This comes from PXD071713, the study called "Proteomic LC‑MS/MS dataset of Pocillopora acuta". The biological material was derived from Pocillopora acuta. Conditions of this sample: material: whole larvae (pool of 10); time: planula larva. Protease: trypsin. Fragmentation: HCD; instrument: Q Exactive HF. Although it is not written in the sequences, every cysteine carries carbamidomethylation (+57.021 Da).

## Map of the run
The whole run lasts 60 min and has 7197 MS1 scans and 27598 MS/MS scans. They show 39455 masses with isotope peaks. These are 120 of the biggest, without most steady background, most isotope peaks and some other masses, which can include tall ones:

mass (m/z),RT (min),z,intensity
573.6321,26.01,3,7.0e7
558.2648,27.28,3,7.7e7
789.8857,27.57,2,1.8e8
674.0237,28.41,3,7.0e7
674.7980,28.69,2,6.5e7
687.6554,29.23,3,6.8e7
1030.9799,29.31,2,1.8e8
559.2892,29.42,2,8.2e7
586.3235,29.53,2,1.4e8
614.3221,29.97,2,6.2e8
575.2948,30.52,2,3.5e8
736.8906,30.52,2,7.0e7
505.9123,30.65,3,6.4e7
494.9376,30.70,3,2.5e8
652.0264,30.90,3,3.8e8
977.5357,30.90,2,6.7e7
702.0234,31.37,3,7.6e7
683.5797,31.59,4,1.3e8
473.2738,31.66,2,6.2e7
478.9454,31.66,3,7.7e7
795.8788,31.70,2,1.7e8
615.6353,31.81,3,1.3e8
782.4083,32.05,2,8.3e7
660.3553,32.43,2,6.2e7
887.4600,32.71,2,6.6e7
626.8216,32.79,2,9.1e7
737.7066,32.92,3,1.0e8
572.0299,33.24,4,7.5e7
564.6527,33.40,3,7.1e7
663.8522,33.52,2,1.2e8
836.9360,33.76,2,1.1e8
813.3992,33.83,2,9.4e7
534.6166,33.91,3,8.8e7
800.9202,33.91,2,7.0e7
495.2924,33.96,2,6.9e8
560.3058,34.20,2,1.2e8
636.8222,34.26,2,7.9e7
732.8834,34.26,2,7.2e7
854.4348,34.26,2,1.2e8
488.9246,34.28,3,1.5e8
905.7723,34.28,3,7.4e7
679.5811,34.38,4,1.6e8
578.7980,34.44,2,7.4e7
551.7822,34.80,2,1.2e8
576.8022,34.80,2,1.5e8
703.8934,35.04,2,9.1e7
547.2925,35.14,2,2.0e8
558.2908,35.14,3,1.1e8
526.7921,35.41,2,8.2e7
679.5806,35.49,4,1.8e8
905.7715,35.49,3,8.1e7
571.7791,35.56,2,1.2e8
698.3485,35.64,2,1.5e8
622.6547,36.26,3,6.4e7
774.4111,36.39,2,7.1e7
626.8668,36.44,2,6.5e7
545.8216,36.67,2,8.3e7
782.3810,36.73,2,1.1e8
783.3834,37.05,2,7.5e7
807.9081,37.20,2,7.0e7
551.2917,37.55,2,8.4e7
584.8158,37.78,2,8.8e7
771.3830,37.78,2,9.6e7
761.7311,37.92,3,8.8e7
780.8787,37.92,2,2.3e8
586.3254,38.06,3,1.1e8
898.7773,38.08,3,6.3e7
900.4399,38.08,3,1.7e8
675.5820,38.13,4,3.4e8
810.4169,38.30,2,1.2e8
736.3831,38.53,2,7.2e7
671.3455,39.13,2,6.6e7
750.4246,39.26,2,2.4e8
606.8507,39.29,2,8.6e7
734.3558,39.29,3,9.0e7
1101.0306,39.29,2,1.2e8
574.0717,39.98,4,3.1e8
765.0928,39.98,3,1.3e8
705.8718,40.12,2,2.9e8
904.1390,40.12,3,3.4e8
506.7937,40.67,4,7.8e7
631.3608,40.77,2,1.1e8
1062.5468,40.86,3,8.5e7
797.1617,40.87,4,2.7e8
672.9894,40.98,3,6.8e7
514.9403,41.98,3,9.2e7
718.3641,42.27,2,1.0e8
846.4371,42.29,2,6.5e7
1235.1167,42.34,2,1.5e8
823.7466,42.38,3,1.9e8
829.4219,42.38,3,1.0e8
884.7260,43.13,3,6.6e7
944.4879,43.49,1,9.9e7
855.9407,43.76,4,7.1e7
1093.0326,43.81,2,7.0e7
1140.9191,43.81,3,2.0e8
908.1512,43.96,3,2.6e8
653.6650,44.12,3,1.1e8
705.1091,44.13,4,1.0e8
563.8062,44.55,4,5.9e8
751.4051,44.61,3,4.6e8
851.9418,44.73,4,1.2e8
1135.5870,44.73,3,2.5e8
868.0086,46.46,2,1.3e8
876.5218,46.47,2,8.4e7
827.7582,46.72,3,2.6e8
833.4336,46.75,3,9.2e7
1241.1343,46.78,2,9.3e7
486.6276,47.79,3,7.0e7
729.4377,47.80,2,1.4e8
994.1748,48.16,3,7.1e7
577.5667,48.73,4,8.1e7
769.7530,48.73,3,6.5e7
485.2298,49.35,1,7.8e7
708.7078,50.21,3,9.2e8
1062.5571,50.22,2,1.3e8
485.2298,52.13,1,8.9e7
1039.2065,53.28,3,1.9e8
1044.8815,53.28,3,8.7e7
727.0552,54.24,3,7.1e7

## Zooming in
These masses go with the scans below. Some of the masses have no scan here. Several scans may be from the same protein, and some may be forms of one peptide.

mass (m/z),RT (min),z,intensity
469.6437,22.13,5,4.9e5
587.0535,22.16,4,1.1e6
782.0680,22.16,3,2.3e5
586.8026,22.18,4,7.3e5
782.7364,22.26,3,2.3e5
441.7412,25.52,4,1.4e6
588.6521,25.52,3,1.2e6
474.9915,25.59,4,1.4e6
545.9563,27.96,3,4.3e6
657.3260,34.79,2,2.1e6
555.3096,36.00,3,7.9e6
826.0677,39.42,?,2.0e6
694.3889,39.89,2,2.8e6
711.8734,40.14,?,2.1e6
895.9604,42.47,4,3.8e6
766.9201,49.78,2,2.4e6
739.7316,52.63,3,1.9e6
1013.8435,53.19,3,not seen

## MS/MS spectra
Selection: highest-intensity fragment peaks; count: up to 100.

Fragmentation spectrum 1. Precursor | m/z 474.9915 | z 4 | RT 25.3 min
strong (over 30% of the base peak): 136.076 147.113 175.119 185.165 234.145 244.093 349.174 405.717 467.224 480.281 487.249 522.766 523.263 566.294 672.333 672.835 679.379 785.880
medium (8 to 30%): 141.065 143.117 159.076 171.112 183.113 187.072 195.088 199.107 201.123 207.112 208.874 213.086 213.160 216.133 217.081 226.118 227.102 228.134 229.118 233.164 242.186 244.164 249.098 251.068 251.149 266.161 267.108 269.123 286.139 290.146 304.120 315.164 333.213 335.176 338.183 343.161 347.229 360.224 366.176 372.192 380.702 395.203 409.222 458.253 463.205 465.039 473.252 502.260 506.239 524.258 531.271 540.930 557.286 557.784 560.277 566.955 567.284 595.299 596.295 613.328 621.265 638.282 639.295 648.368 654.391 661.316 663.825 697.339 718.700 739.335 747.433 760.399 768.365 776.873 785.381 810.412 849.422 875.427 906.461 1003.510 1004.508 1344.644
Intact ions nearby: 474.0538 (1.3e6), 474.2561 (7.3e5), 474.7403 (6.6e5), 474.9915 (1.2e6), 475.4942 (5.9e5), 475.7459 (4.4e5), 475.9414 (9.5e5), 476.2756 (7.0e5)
Interpretation: GHPGNPLDKSDEGIFVSK
Est. probability: 0.90
Peak assignments: 147.113 [y1], 195.088 [b2], 216.133 [y2-H2O], 234.145 [y2], 333.213 [y3], 335.176 [b10+++], 463.205 [b5], 480.281 [y4], 502.260 [b10++], 1003.510 [b10], 1004.508 [b10 isotope]
Probably co-isolated: HEVPPHIYAITDNAYR [z=4] - 175.119 [y1], 267.108 [b2], 338.183 [y2], 366.176 [b3], 409.222 [y3], 523.263 [y4], 697.339 [b6], 739.335 [y6]

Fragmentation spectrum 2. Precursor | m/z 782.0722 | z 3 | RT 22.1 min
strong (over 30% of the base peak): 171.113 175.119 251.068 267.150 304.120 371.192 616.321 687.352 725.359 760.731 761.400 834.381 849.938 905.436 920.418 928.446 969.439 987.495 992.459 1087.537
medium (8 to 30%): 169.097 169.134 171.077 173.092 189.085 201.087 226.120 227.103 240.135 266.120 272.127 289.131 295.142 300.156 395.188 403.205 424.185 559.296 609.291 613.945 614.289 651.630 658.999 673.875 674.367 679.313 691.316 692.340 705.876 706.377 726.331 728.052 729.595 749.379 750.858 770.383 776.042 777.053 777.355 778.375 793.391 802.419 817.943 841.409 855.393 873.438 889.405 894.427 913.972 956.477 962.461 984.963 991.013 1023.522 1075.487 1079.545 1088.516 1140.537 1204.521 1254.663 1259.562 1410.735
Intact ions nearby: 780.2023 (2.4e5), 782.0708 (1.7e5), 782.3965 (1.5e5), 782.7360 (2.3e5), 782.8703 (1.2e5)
Interpretation: VAEAFQCKPVEGM(+15.99)LSHQLKR
Est. probability: 0.90
Peak assignments: 171.113 [b2], 175.119 [y1], 300.156 [b3], 371.192 [b4], 673.875 [y12-CH4SO++], 705.876 [y12++], 706.377 [y12++ isotope], 725.359 [y18+++], 760.731 [prec-CH4SO+++], 761.400 [y13-NH3++], 817.943 [y14-CH4SO++], 849.938 [y14++], 913.972 [y15++], 987.495 [y16++], 1087.537 [y18++], 1410.735 [y12]
Probably co-isolated: FFEM(+15.99)SAM(+15.99)AGGVNNR [z=2] - 295.142 [b2], 403.205 [y3], 424.185 [b3], 559.296 [y5], 687.352 [y7], 834.381 [y8], 992.459 [y10]

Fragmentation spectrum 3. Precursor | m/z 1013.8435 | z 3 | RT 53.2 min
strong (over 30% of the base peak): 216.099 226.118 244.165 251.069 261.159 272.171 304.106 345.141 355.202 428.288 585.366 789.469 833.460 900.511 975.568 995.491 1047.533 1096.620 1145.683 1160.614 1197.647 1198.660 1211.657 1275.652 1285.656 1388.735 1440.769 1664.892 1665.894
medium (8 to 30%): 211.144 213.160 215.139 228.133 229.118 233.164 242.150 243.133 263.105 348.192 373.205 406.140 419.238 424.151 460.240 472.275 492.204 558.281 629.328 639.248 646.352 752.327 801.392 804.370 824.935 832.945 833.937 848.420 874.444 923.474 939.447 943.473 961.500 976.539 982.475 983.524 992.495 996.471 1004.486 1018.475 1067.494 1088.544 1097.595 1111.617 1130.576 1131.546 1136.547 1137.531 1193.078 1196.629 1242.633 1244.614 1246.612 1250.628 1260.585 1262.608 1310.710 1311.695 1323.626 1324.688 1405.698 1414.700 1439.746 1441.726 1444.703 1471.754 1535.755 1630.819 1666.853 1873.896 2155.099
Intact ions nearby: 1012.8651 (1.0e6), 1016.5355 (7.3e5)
Interpretation: no confident match

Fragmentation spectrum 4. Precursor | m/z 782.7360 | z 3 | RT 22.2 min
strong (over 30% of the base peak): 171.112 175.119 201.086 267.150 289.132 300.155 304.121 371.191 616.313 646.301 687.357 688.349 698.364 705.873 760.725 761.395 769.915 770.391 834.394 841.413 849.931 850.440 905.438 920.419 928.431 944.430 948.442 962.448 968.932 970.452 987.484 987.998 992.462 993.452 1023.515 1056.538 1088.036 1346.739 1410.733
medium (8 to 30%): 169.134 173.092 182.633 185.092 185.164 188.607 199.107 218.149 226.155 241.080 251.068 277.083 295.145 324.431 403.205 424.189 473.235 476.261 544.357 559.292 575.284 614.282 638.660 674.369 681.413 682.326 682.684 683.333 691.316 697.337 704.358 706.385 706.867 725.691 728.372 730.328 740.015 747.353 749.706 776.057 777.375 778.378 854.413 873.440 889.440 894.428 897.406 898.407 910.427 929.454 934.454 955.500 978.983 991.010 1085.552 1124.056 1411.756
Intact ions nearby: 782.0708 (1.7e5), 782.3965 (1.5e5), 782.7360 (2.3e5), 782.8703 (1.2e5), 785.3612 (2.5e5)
Interpretation: VAEAFQ(+0.98)CKPVEGM(+15.99)LSHQLKR picked at isotope +1
Est. probability: 0.85
Not ruled out: something unlisted, probability 0.15
Peak assignments: 171.112 [b2], 175.119 [y1], 300.155 [b3], 371.191 [b4], 544.357 [y4], 681.413 [y5], 705.873 [y12++], 725.691 [y18+++], 769.915 [y13++], 849.931 [y14++], 850.440 [y14++ isotope], 978.983 [y16-H2O++], 987.998 [y16++], 1023.515 [y17++], 1088.036 [y18++], 1410.733 [y12]

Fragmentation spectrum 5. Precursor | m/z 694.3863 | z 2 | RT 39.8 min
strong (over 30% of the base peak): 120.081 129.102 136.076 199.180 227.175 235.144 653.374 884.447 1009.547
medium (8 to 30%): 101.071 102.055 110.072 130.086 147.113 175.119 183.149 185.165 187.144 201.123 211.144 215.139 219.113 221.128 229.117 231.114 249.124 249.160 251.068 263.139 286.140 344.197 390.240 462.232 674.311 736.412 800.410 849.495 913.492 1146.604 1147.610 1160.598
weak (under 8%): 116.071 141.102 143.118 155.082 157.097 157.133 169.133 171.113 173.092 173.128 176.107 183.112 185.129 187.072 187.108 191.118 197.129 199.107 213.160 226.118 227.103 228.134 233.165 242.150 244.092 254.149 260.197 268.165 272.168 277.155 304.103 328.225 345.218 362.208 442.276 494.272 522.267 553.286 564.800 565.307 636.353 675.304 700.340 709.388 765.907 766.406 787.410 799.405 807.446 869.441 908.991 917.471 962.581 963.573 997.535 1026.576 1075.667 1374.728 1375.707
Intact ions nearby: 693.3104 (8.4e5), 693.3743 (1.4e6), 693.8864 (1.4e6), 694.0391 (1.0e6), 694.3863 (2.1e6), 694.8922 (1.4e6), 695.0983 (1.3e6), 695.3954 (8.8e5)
Interpretation: FTLLIM(+15.99)PNGPIR
Est. probability: 0.90
Peak assignments: 120.081 [F immonium], 175.119 [y1], 221.128 [a2], 231.114 [b2-H2O], 249.124 [b2], 268.165 [int(GPI)], 328.225 [int(TLL)], 344.197 [b3-H2O], 362.208 [b3], 442.276 [y4], 636.353 [y6-NH3], 653.374 [y6], 736.412 [y7-CH4SO], 800.410 [y7], 849.495 [y8-CH4SO], 913.492 [y8], 962.581 [y9-CH4SO], 1009.547 [y9-NH3], 1026.576 [y9], 1075.667 [y10-CH4SO]

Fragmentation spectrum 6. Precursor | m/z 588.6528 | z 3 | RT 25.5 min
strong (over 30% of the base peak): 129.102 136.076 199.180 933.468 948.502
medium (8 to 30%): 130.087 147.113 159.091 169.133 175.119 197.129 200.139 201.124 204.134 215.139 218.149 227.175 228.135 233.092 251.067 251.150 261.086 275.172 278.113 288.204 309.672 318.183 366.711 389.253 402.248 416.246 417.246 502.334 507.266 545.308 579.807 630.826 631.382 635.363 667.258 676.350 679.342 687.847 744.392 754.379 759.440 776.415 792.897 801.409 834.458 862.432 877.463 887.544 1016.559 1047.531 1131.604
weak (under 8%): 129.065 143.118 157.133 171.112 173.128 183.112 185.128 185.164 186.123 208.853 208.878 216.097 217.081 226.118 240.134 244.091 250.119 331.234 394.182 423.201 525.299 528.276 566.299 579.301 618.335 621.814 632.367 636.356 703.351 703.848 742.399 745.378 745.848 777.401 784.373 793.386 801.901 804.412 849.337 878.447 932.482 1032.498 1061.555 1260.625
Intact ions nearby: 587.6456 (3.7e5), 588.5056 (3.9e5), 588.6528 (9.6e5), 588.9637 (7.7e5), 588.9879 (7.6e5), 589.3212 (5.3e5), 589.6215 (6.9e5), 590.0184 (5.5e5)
Interpretation: KIHGAQPVAWSEELAK
Est. probability: 0.99
Peak assignments: 129.102 [y1-H2O], 130.087 [y1-NH3], 147.113 [y1], 159.091 [W immonium], 200.139 [y2-H2O], 201.124 [y2-NH3], 218.149 [y2], 309.672 [b6-NH3++], 318.183 [b6++], 331.234 [y3], 366.711 [b7++], 394.182 [int(HGAQ)], 416.246 [b8++], 423.201 [y7-NH3++], 579.807 [b11-NH3++], 618.335 [b6-NH3], 635.363 [b6], 676.350 [y6], 862.432 [y7], 933.468 [y8]
Probably co-isolated: YNLNEDEKQELTLR [z=3] - 175.119 [y1], 278.113 [b2], 288.204 [y2], 389.253 [y3], 502.334 [y4], 759.440 [y6], 1131.604 [y9]

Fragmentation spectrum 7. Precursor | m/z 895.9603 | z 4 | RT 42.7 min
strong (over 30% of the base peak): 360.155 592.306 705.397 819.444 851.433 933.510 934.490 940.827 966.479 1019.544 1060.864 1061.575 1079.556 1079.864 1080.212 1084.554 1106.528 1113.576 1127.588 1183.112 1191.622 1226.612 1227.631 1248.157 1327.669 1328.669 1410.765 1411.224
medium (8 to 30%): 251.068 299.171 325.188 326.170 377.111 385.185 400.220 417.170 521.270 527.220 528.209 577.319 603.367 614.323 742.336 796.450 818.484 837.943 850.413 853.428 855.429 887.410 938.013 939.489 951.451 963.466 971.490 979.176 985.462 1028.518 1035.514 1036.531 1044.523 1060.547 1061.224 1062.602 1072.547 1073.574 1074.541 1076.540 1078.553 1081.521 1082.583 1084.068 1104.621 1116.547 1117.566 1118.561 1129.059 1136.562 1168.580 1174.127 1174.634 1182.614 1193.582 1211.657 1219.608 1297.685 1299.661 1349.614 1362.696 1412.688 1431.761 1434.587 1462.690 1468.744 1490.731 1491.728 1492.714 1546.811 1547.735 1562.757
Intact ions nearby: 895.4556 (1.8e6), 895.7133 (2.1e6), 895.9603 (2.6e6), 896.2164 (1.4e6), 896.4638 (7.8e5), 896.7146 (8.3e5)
Interpretation: ITQGPFDPEVIQSEYSIKDQEIKDILATSASR picked at isotope +2
Est. probability: 0.98
Peak assignments: 325.188 [b3-H2O], 326.170 [b3-NH3], 360.155 [int(PFD)], 400.220 [b4], 521.270 [y5], 592.306 [y6], 705.397 [y7], 742.336 [b7-NH3], 818.484 [y8], 837.943 [y15++], 933.510 [y9], 938.013 [y17++], 940.827 [y25+++], 979.176 [y26+++], 985.462 [b9], 1019.544 [y18++], 1060.547 [y28+++], 1061.575 [y10], 1074.541 [b19++], 1079.556 [y29+++], 1084.068 [y19++], 1118.561 [y20-H2O++], 1127.588 [y20++], 1182.614 [y21-H2O++], 1183.112 [y21-NH3++], 1191.622 [y21++], 1248.157 [y22++], 1297.685 [y23++], 1412.688 [b13], 1431.761 [y13], 1546.811 [y14]

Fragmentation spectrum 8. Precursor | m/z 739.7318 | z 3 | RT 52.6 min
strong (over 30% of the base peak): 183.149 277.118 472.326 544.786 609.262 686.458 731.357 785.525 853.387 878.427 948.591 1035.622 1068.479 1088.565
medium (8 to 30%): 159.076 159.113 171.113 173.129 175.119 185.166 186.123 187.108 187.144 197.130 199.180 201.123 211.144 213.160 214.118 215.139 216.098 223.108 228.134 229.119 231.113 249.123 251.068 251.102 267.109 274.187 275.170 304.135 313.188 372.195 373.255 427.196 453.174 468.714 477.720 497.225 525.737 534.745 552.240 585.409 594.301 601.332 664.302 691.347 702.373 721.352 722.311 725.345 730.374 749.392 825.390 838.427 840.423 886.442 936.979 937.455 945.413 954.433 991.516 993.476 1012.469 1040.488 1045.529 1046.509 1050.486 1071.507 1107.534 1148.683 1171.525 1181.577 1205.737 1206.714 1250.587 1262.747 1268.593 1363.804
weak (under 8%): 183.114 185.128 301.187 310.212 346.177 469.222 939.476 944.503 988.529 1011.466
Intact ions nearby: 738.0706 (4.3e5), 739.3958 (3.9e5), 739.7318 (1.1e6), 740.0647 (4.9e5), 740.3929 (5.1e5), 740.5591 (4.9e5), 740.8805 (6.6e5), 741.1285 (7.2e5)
Interpretation: HEDAVGMLTGGLSYVTLVVVR picked at isotope +1
Est. probability: 0.99
Peak assignments: 159.076 [int(TG)], 171.113 [int(AV)], 173.129 [int(LS-CO)], 175.119 [y1], 183.114 [int(LS-H2O)], 185.166 [int(LV-CO)], 187.144 [int(LT-CO)], 197.130 [int(LT-H2O)], 201.123 [int(LS)], 213.160 [int(LV)], 215.139 [int(LT)], 216.098 [int(TGG)], 223.108 [int(SY-CO)], 228.134 [int(AVG)], 251.102 [int(SY)], 267.109 [b2], 274.187 [y2], 346.177 [int(MLT)], 373.255 [y3], 427.196 [b8++], 453.174 [b4], 468.714 [b9-H2O++], 472.326 [y4], 477.720 [b9++], 497.225 [b10-H2O++], 525.737 [b11-H2O++], 534.745 [b11++], 552.240 [b5], 585.409 [y5], 609.262 [b6], 686.458 [y6], 785.525 [y7], 825.390 [a8], 853.387 [b8], 948.591 [y8], 954.433 [b9], 1011.466 [b10], 1012.469 [b10 isotope], 1035.622 [y9], 1040.488 [a11], 1068.479 [b11], 1181.577 [b12], 1205.737 [y11], 1250.587 [b13-H2O], 1262.747 [y12], 1268.593 [b13], 1363.804 [y13]

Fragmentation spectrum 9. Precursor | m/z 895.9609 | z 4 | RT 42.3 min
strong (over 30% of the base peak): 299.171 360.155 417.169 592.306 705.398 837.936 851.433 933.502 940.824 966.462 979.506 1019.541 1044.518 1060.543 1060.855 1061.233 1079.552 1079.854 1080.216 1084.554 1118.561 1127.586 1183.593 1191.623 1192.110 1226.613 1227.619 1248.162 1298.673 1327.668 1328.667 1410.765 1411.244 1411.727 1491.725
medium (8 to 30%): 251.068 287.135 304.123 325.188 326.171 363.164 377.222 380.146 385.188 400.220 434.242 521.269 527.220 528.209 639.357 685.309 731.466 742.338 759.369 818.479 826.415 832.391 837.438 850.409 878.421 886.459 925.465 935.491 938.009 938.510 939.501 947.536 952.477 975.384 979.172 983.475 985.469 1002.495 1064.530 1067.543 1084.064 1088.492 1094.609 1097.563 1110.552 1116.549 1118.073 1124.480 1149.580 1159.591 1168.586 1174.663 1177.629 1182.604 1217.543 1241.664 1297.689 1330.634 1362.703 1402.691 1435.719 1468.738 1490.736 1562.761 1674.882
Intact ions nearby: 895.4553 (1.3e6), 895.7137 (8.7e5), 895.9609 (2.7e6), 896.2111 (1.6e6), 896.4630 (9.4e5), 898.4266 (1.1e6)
Interpretation: ITQGPFDPEVIQSEYSIKDQEIKDILATSASR picked at isotope +2
Est. probability: 0.95
Peak assignments: 287.135 [int(TQG)], 325.188 [b3-H2O], 326.171 [b3-NH3], 360.155 [int(PFD)], 380.146 [int(SEY)], 400.220 [b4], 521.269 [y5], 592.306 [y6], 705.398 [y7], 742.338 [b7-NH3], 759.369 [b7], 818.479 [y8], 933.502 [y9], 938.009 [y17++], 938.510 [y17++ isotope], 940.824 [y25+++], 979.172 [y26+++], 979.506 [y26+++ isotope], 985.469 [b9], 1019.541 [y18++], 1060.543 [y28+++], 1079.552 [y29+++], 1084.064 [y19++], 1118.561 [y20-H2O++], 1127.586 [y20++], 1174.663 [y11], 1182.604 [y21-H2O++], 1191.623 [y21++], 1248.162 [y22++], 1297.689 [y23++], 1674.882 [y15]

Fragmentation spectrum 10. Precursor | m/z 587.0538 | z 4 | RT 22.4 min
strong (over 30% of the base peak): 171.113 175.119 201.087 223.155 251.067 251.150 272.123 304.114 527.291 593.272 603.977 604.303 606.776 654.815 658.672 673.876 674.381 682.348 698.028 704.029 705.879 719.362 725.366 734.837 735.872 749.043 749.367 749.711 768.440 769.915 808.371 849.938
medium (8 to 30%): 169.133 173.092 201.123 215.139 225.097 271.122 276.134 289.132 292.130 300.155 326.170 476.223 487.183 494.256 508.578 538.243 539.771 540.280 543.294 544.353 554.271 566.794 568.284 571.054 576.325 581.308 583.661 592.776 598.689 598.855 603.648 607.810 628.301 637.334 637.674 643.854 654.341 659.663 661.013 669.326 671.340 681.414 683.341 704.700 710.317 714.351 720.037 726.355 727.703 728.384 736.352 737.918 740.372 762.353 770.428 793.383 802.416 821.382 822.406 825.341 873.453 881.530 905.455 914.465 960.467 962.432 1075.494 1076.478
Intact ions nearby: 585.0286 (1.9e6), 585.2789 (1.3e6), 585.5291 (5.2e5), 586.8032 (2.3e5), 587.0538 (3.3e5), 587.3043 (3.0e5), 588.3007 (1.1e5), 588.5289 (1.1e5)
Interpretation: VAEAFQCKPVEGM(+15.99)LSHQLKR picked at isotope +1
Est. probability: 0.98
Peak assignments: 171.113 [b2], 175.119 [y1], 272.123 [int(AEA)], 300.155 [b3], 326.170 [int(PVE)], 543.294 [y9++], 544.353 [y4], 607.810 [y10++], 628.301 [b6-H2O], 658.672 [y16+++], 673.876 [y12-CH4SO++], 674.381 [y12-CH4SO++ isotope], 681.414 [y5], 682.348 [y17+++], 705.879 [y12++], 725.366 [y18+++], 749.043 [y19+++], 768.440 [y6], 769.915 [y13++], 849.938 [y14++], 881.530 [y7], 905.455 [y15-NH3++]

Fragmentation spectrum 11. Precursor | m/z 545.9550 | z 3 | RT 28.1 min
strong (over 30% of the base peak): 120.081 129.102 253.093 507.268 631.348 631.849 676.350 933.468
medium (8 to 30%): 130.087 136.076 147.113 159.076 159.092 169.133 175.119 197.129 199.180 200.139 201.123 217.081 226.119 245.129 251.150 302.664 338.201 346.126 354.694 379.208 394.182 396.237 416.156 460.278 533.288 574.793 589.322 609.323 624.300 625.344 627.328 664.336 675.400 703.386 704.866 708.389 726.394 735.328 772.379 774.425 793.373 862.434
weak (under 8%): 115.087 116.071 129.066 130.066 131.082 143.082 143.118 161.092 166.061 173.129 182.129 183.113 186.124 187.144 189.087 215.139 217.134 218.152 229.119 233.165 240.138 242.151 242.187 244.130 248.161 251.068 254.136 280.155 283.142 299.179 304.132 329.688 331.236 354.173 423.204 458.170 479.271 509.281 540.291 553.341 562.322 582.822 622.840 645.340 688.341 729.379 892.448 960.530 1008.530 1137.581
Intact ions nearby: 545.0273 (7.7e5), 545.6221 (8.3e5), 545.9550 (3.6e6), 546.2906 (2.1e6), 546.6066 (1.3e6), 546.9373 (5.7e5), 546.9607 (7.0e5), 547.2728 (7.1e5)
Compared with scan 6, this peptide measures about 128.09 Da lighter. Recurring here: that scan's y1, y2, y3, y6, y7 and y8. Moved by the same mass, divided by the ion's charge: scan 6's b6 to 507.268 (b5 here), b6++ to 254.136 (b5++ here), b7++ to 302.664 (b6++ here).
Interpretation: IHGAQPVAWSEELAK
Est. probability: 0.99
Peak assignments: 129.102 [y1-H2O], 130.087 [y1-NH3], 147.113 [y1], 159.092 [W immonium], 200.139 [y2-H2O], 201.123 [y2-NH3], 218.152 [y2], 245.129 [b5-H2O++], 251.150 [b2], 254.136 [b5++], 302.664 [b6++], 331.236 [y3], 346.126 [int(SEE)], 379.208 [b4], 394.182 [int(HGAQ)], 423.204 [y7-NH3++], 460.278 [y4], 479.271 [a5], 507.268 [b5], 589.322 [y5], 676.350 [y6], 703.386 [b7], 774.425 [b8], 862.434 [y7], 933.468 [y8]

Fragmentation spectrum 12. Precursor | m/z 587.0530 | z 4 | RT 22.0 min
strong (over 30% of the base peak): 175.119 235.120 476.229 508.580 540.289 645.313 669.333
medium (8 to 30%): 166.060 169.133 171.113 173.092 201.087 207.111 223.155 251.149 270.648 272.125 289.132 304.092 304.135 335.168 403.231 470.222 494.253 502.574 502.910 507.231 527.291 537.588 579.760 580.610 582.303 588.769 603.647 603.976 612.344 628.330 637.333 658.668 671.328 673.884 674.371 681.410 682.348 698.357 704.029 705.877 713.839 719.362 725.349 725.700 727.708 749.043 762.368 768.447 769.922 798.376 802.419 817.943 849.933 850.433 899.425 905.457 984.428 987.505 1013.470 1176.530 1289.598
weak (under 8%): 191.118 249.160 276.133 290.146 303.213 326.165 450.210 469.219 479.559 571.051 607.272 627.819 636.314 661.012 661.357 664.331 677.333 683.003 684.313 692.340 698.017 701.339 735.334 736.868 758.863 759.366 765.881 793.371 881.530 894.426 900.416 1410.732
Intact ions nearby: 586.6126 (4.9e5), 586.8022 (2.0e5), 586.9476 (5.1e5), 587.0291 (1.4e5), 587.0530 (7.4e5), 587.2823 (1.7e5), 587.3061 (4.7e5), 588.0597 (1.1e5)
Interpretation: VAEAFQCKPVEGM(+15.99)LSHQLKR picked at isotope +1
Est. probability: 0.95
Peak assignments: 171.113 [b2], 175.119 [y1], 303.213 [y2], 582.303 [prec-H2O++++], 658.668 [y16+++], 681.410 [y5], 682.348 [y17+++], 705.877 [y12++], 749.043 [y19+++], 768.447 [y6], 769.922 [y13++], 817.943 [y14-CH4SO++], 849.933 [y14++], 850.433 [y14++ isotope], 881.530 [y7], 905.457 [y15-NH3++], 987.505 [y16++], 1013.470 [b9-H2O], 1410.732 [y12]

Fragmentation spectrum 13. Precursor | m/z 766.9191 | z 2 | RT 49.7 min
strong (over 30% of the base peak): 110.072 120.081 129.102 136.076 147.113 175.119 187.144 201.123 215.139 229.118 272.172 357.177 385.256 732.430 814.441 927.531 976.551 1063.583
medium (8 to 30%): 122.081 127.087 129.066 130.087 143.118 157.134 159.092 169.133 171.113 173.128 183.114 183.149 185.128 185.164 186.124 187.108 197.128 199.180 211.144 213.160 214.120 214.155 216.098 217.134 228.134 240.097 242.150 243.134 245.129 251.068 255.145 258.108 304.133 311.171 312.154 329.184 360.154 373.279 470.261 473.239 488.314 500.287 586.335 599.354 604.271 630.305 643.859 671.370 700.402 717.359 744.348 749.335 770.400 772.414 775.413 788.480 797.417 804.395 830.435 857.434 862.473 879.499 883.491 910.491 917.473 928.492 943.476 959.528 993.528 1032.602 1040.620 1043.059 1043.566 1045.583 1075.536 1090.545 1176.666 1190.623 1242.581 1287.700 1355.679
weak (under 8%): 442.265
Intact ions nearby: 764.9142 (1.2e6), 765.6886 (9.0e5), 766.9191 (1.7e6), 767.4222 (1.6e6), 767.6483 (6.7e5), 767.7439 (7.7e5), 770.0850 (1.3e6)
Interpretation: VEQISPFPFDLIK
Est. probability: 0.99
Peak assignments: 120.081 [F immonium], 129.102 [y1-H2O], 130.087 [y1-NH3], 147.113 [y1], 201.123 [a2], 229.118 [b2], 329.184 [a3], 357.177 [b3], 360.154 [int(PFD)], 373.279 [y3], 442.265 [a4], 470.261 [b4], 473.239 [int(PFDL)], 643.859 [y11-H2O++], 717.359 [int(PFPFDL)], 732.430 [y6], 862.473 [y7-NH3], 879.499 [y7], 959.528 [y8-NH3], 976.551 [y8], 1063.583 [y9], 1176.666 [y10], 1287.700 [y11-NH3]

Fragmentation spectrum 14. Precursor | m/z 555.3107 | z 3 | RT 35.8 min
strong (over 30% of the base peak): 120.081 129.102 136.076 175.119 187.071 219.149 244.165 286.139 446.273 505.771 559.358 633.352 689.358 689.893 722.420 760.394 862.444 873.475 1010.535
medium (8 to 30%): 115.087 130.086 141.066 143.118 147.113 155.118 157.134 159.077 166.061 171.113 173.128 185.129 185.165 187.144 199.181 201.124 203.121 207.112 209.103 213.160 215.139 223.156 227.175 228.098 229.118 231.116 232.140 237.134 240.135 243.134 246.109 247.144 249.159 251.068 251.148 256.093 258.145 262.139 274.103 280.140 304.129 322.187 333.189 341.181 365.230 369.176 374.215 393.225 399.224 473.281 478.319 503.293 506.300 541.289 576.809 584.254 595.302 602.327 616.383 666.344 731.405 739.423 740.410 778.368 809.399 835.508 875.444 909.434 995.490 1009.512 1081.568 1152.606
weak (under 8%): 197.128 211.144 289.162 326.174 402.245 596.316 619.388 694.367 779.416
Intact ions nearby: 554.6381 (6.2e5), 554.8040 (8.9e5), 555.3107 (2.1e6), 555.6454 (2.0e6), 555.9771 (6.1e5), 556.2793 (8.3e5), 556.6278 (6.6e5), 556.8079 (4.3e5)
Interpretation: ADVLLAAHLASEVAQR
Est. probability: 0.99
Peak assignments: 159.077 [a2], 175.119 [y1], 187.071 [b2], 258.145 [a3], 280.140 [int(AAH)], 286.139 [b3], 322.187 [int(AHL)], 374.215 [y3], 393.225 [int(LAAH)], 399.224 [b4], 473.281 [y4], 505.771 [y9++], 541.289 [y10++], 576.809 [y11++], 596.316 [b12++], 602.327 [y5], 633.352 [y12++], 689.358 [y6], 689.893 [y13++], 739.423 [y14++], 760.394 [y7], 873.475 [y8], 1010.535 [y9], 1081.568 [y10], 1152.606 [y11]

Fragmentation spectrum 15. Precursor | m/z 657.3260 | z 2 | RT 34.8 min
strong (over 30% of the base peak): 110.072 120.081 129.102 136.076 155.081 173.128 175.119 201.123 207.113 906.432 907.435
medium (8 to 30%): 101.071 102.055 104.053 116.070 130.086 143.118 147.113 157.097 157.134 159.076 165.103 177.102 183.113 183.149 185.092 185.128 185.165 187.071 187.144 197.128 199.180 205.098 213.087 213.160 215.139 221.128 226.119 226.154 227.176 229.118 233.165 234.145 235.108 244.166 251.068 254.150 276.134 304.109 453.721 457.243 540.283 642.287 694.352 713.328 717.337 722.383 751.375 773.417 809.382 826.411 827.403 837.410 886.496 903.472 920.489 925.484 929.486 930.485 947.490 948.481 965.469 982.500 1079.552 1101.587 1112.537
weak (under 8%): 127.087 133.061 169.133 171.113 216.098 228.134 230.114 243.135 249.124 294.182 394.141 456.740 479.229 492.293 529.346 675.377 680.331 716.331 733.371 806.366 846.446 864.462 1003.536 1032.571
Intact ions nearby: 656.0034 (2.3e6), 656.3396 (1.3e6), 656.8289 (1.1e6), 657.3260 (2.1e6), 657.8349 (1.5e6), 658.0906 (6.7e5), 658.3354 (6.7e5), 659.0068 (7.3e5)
Interpretation: SFPGVLAYNMSK
Est. probability: 0.90
Peak assignments: 104.053 [M immonium], 120.081 [F immonium], 129.102 [y1-H2O], 130.086 [y1-NH3], 136.076 [Y immonium], 147.113 [y1], 207.113 [a2], 234.145 [y2], 235.108 [b2], 254.150 [int(PGV)], 479.229 [y4], 540.283 [y10++], 642.287 [y5], 713.328 [y6], 809.382 [y7-NH3], 826.411 [y7], 925.484 [y8], 965.469 [y9-NH3], 982.500 [y9], 1079.552 [y10]

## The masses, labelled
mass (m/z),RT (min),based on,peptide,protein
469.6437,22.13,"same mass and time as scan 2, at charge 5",VAEAFQCKPVEGM(+15.99)LSHQLKR,Peptidase M24 domain-containing protein (A0AAU9X2C8)
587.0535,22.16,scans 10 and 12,VAEAFQCKPVEGM(+15.99)LSHQLKR picked at isotope +1,Peptidase M24 domain-containing protein (A0AAU9X2C8)
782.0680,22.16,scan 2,VAEAFQCKPVEGM(+15.99)LSHQLKR,Peptidase M24 domain-containing protein (A0AAU9X2C8)
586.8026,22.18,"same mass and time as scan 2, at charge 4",VAEAFQCKPVEGM(+15.99)LSHQLKR,Peptidase M24 domain-containing protein (A0AAU9X2C8)
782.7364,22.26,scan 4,VAEAFQ(+0.98)CKPVEGM(+15.99)LSHQLKR picked at isotope +1,Peptidase M24 domain-containing protein (A0AAU9X2C8)
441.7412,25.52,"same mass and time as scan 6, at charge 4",KIHGAQPVAWSEELAK,Peptidase S1 domain-containing protein (A0AAU9WR14)
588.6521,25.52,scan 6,KIHGAQPVAWSEELAK,Peptidase S1 domain-containing protein (A0AAU9WR14)
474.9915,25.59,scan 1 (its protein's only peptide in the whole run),GHPGNPLDKSDEGIFVSK,PDZ domain-containing protein (A0A3M6TUB0) (rests on one peptide)
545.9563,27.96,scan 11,IHGAQPVAWSEELAK,Peptidase S1 domain-containing protein (A0AAU9WR14)
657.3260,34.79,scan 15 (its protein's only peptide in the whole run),SFPGVLAYNMSK,Uncharacterized protein (A0A3M6UPC3) (rests on one peptide)
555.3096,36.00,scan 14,ADVLLAAHLASEVAQR,Peptidase M24 domain-containing protein (A0AAU9X2C8)
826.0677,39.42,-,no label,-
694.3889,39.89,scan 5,FTLLIM(+15.99)PNGPIR,Peptidase M24 domain-containing protein (A0AAU9X2C8)
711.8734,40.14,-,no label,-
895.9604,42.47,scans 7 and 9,ITQGPFDPEVIQSEYSIKDQEIKDILATSASR picked at isotope +2,Peptidase M24 domain-containing protein (A0AAU9X2C8)
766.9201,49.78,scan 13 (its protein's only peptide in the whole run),VEQISPFPFDLIK,2-oxoglutarate dehydrogenase complex component E1 (A0AAU9X9Z6) (rests on one peptide)
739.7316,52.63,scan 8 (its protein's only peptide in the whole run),HEDAVGMLTGGLSYVTLVVVR picked at isotope +1,PDZ domain-containing protein (A0A3M6TUB0) (rests on one peptide)
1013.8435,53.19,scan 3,no label,-

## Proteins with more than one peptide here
- Scans 1 and 8: 2 peptides of PDZ domain-containing protein (pdam_00022767, A0A3M6TUB0, Pocillopora damicornis). These scans cover residues 942-962 and 1145-1162 of its 1437 residues.
- Scans 2, 4, 5, 7, 9, 10, 12 and 14: 4 peptides of Peptidase M24 domain-containing protein (PMEA_00015435, A0AAU9X2C8, Pocillopora meandrina). These scans cover residues 144-159, 177-196 and 324-367 of its 386 residues.
- Scans 6 and 11: 2 peptides of Peptidase S1 domain-containing protein (PMEA_00009776, A0AAU9WR14, Pocillopora meandrina). These scans cover residues 472-487 of its 893 residues.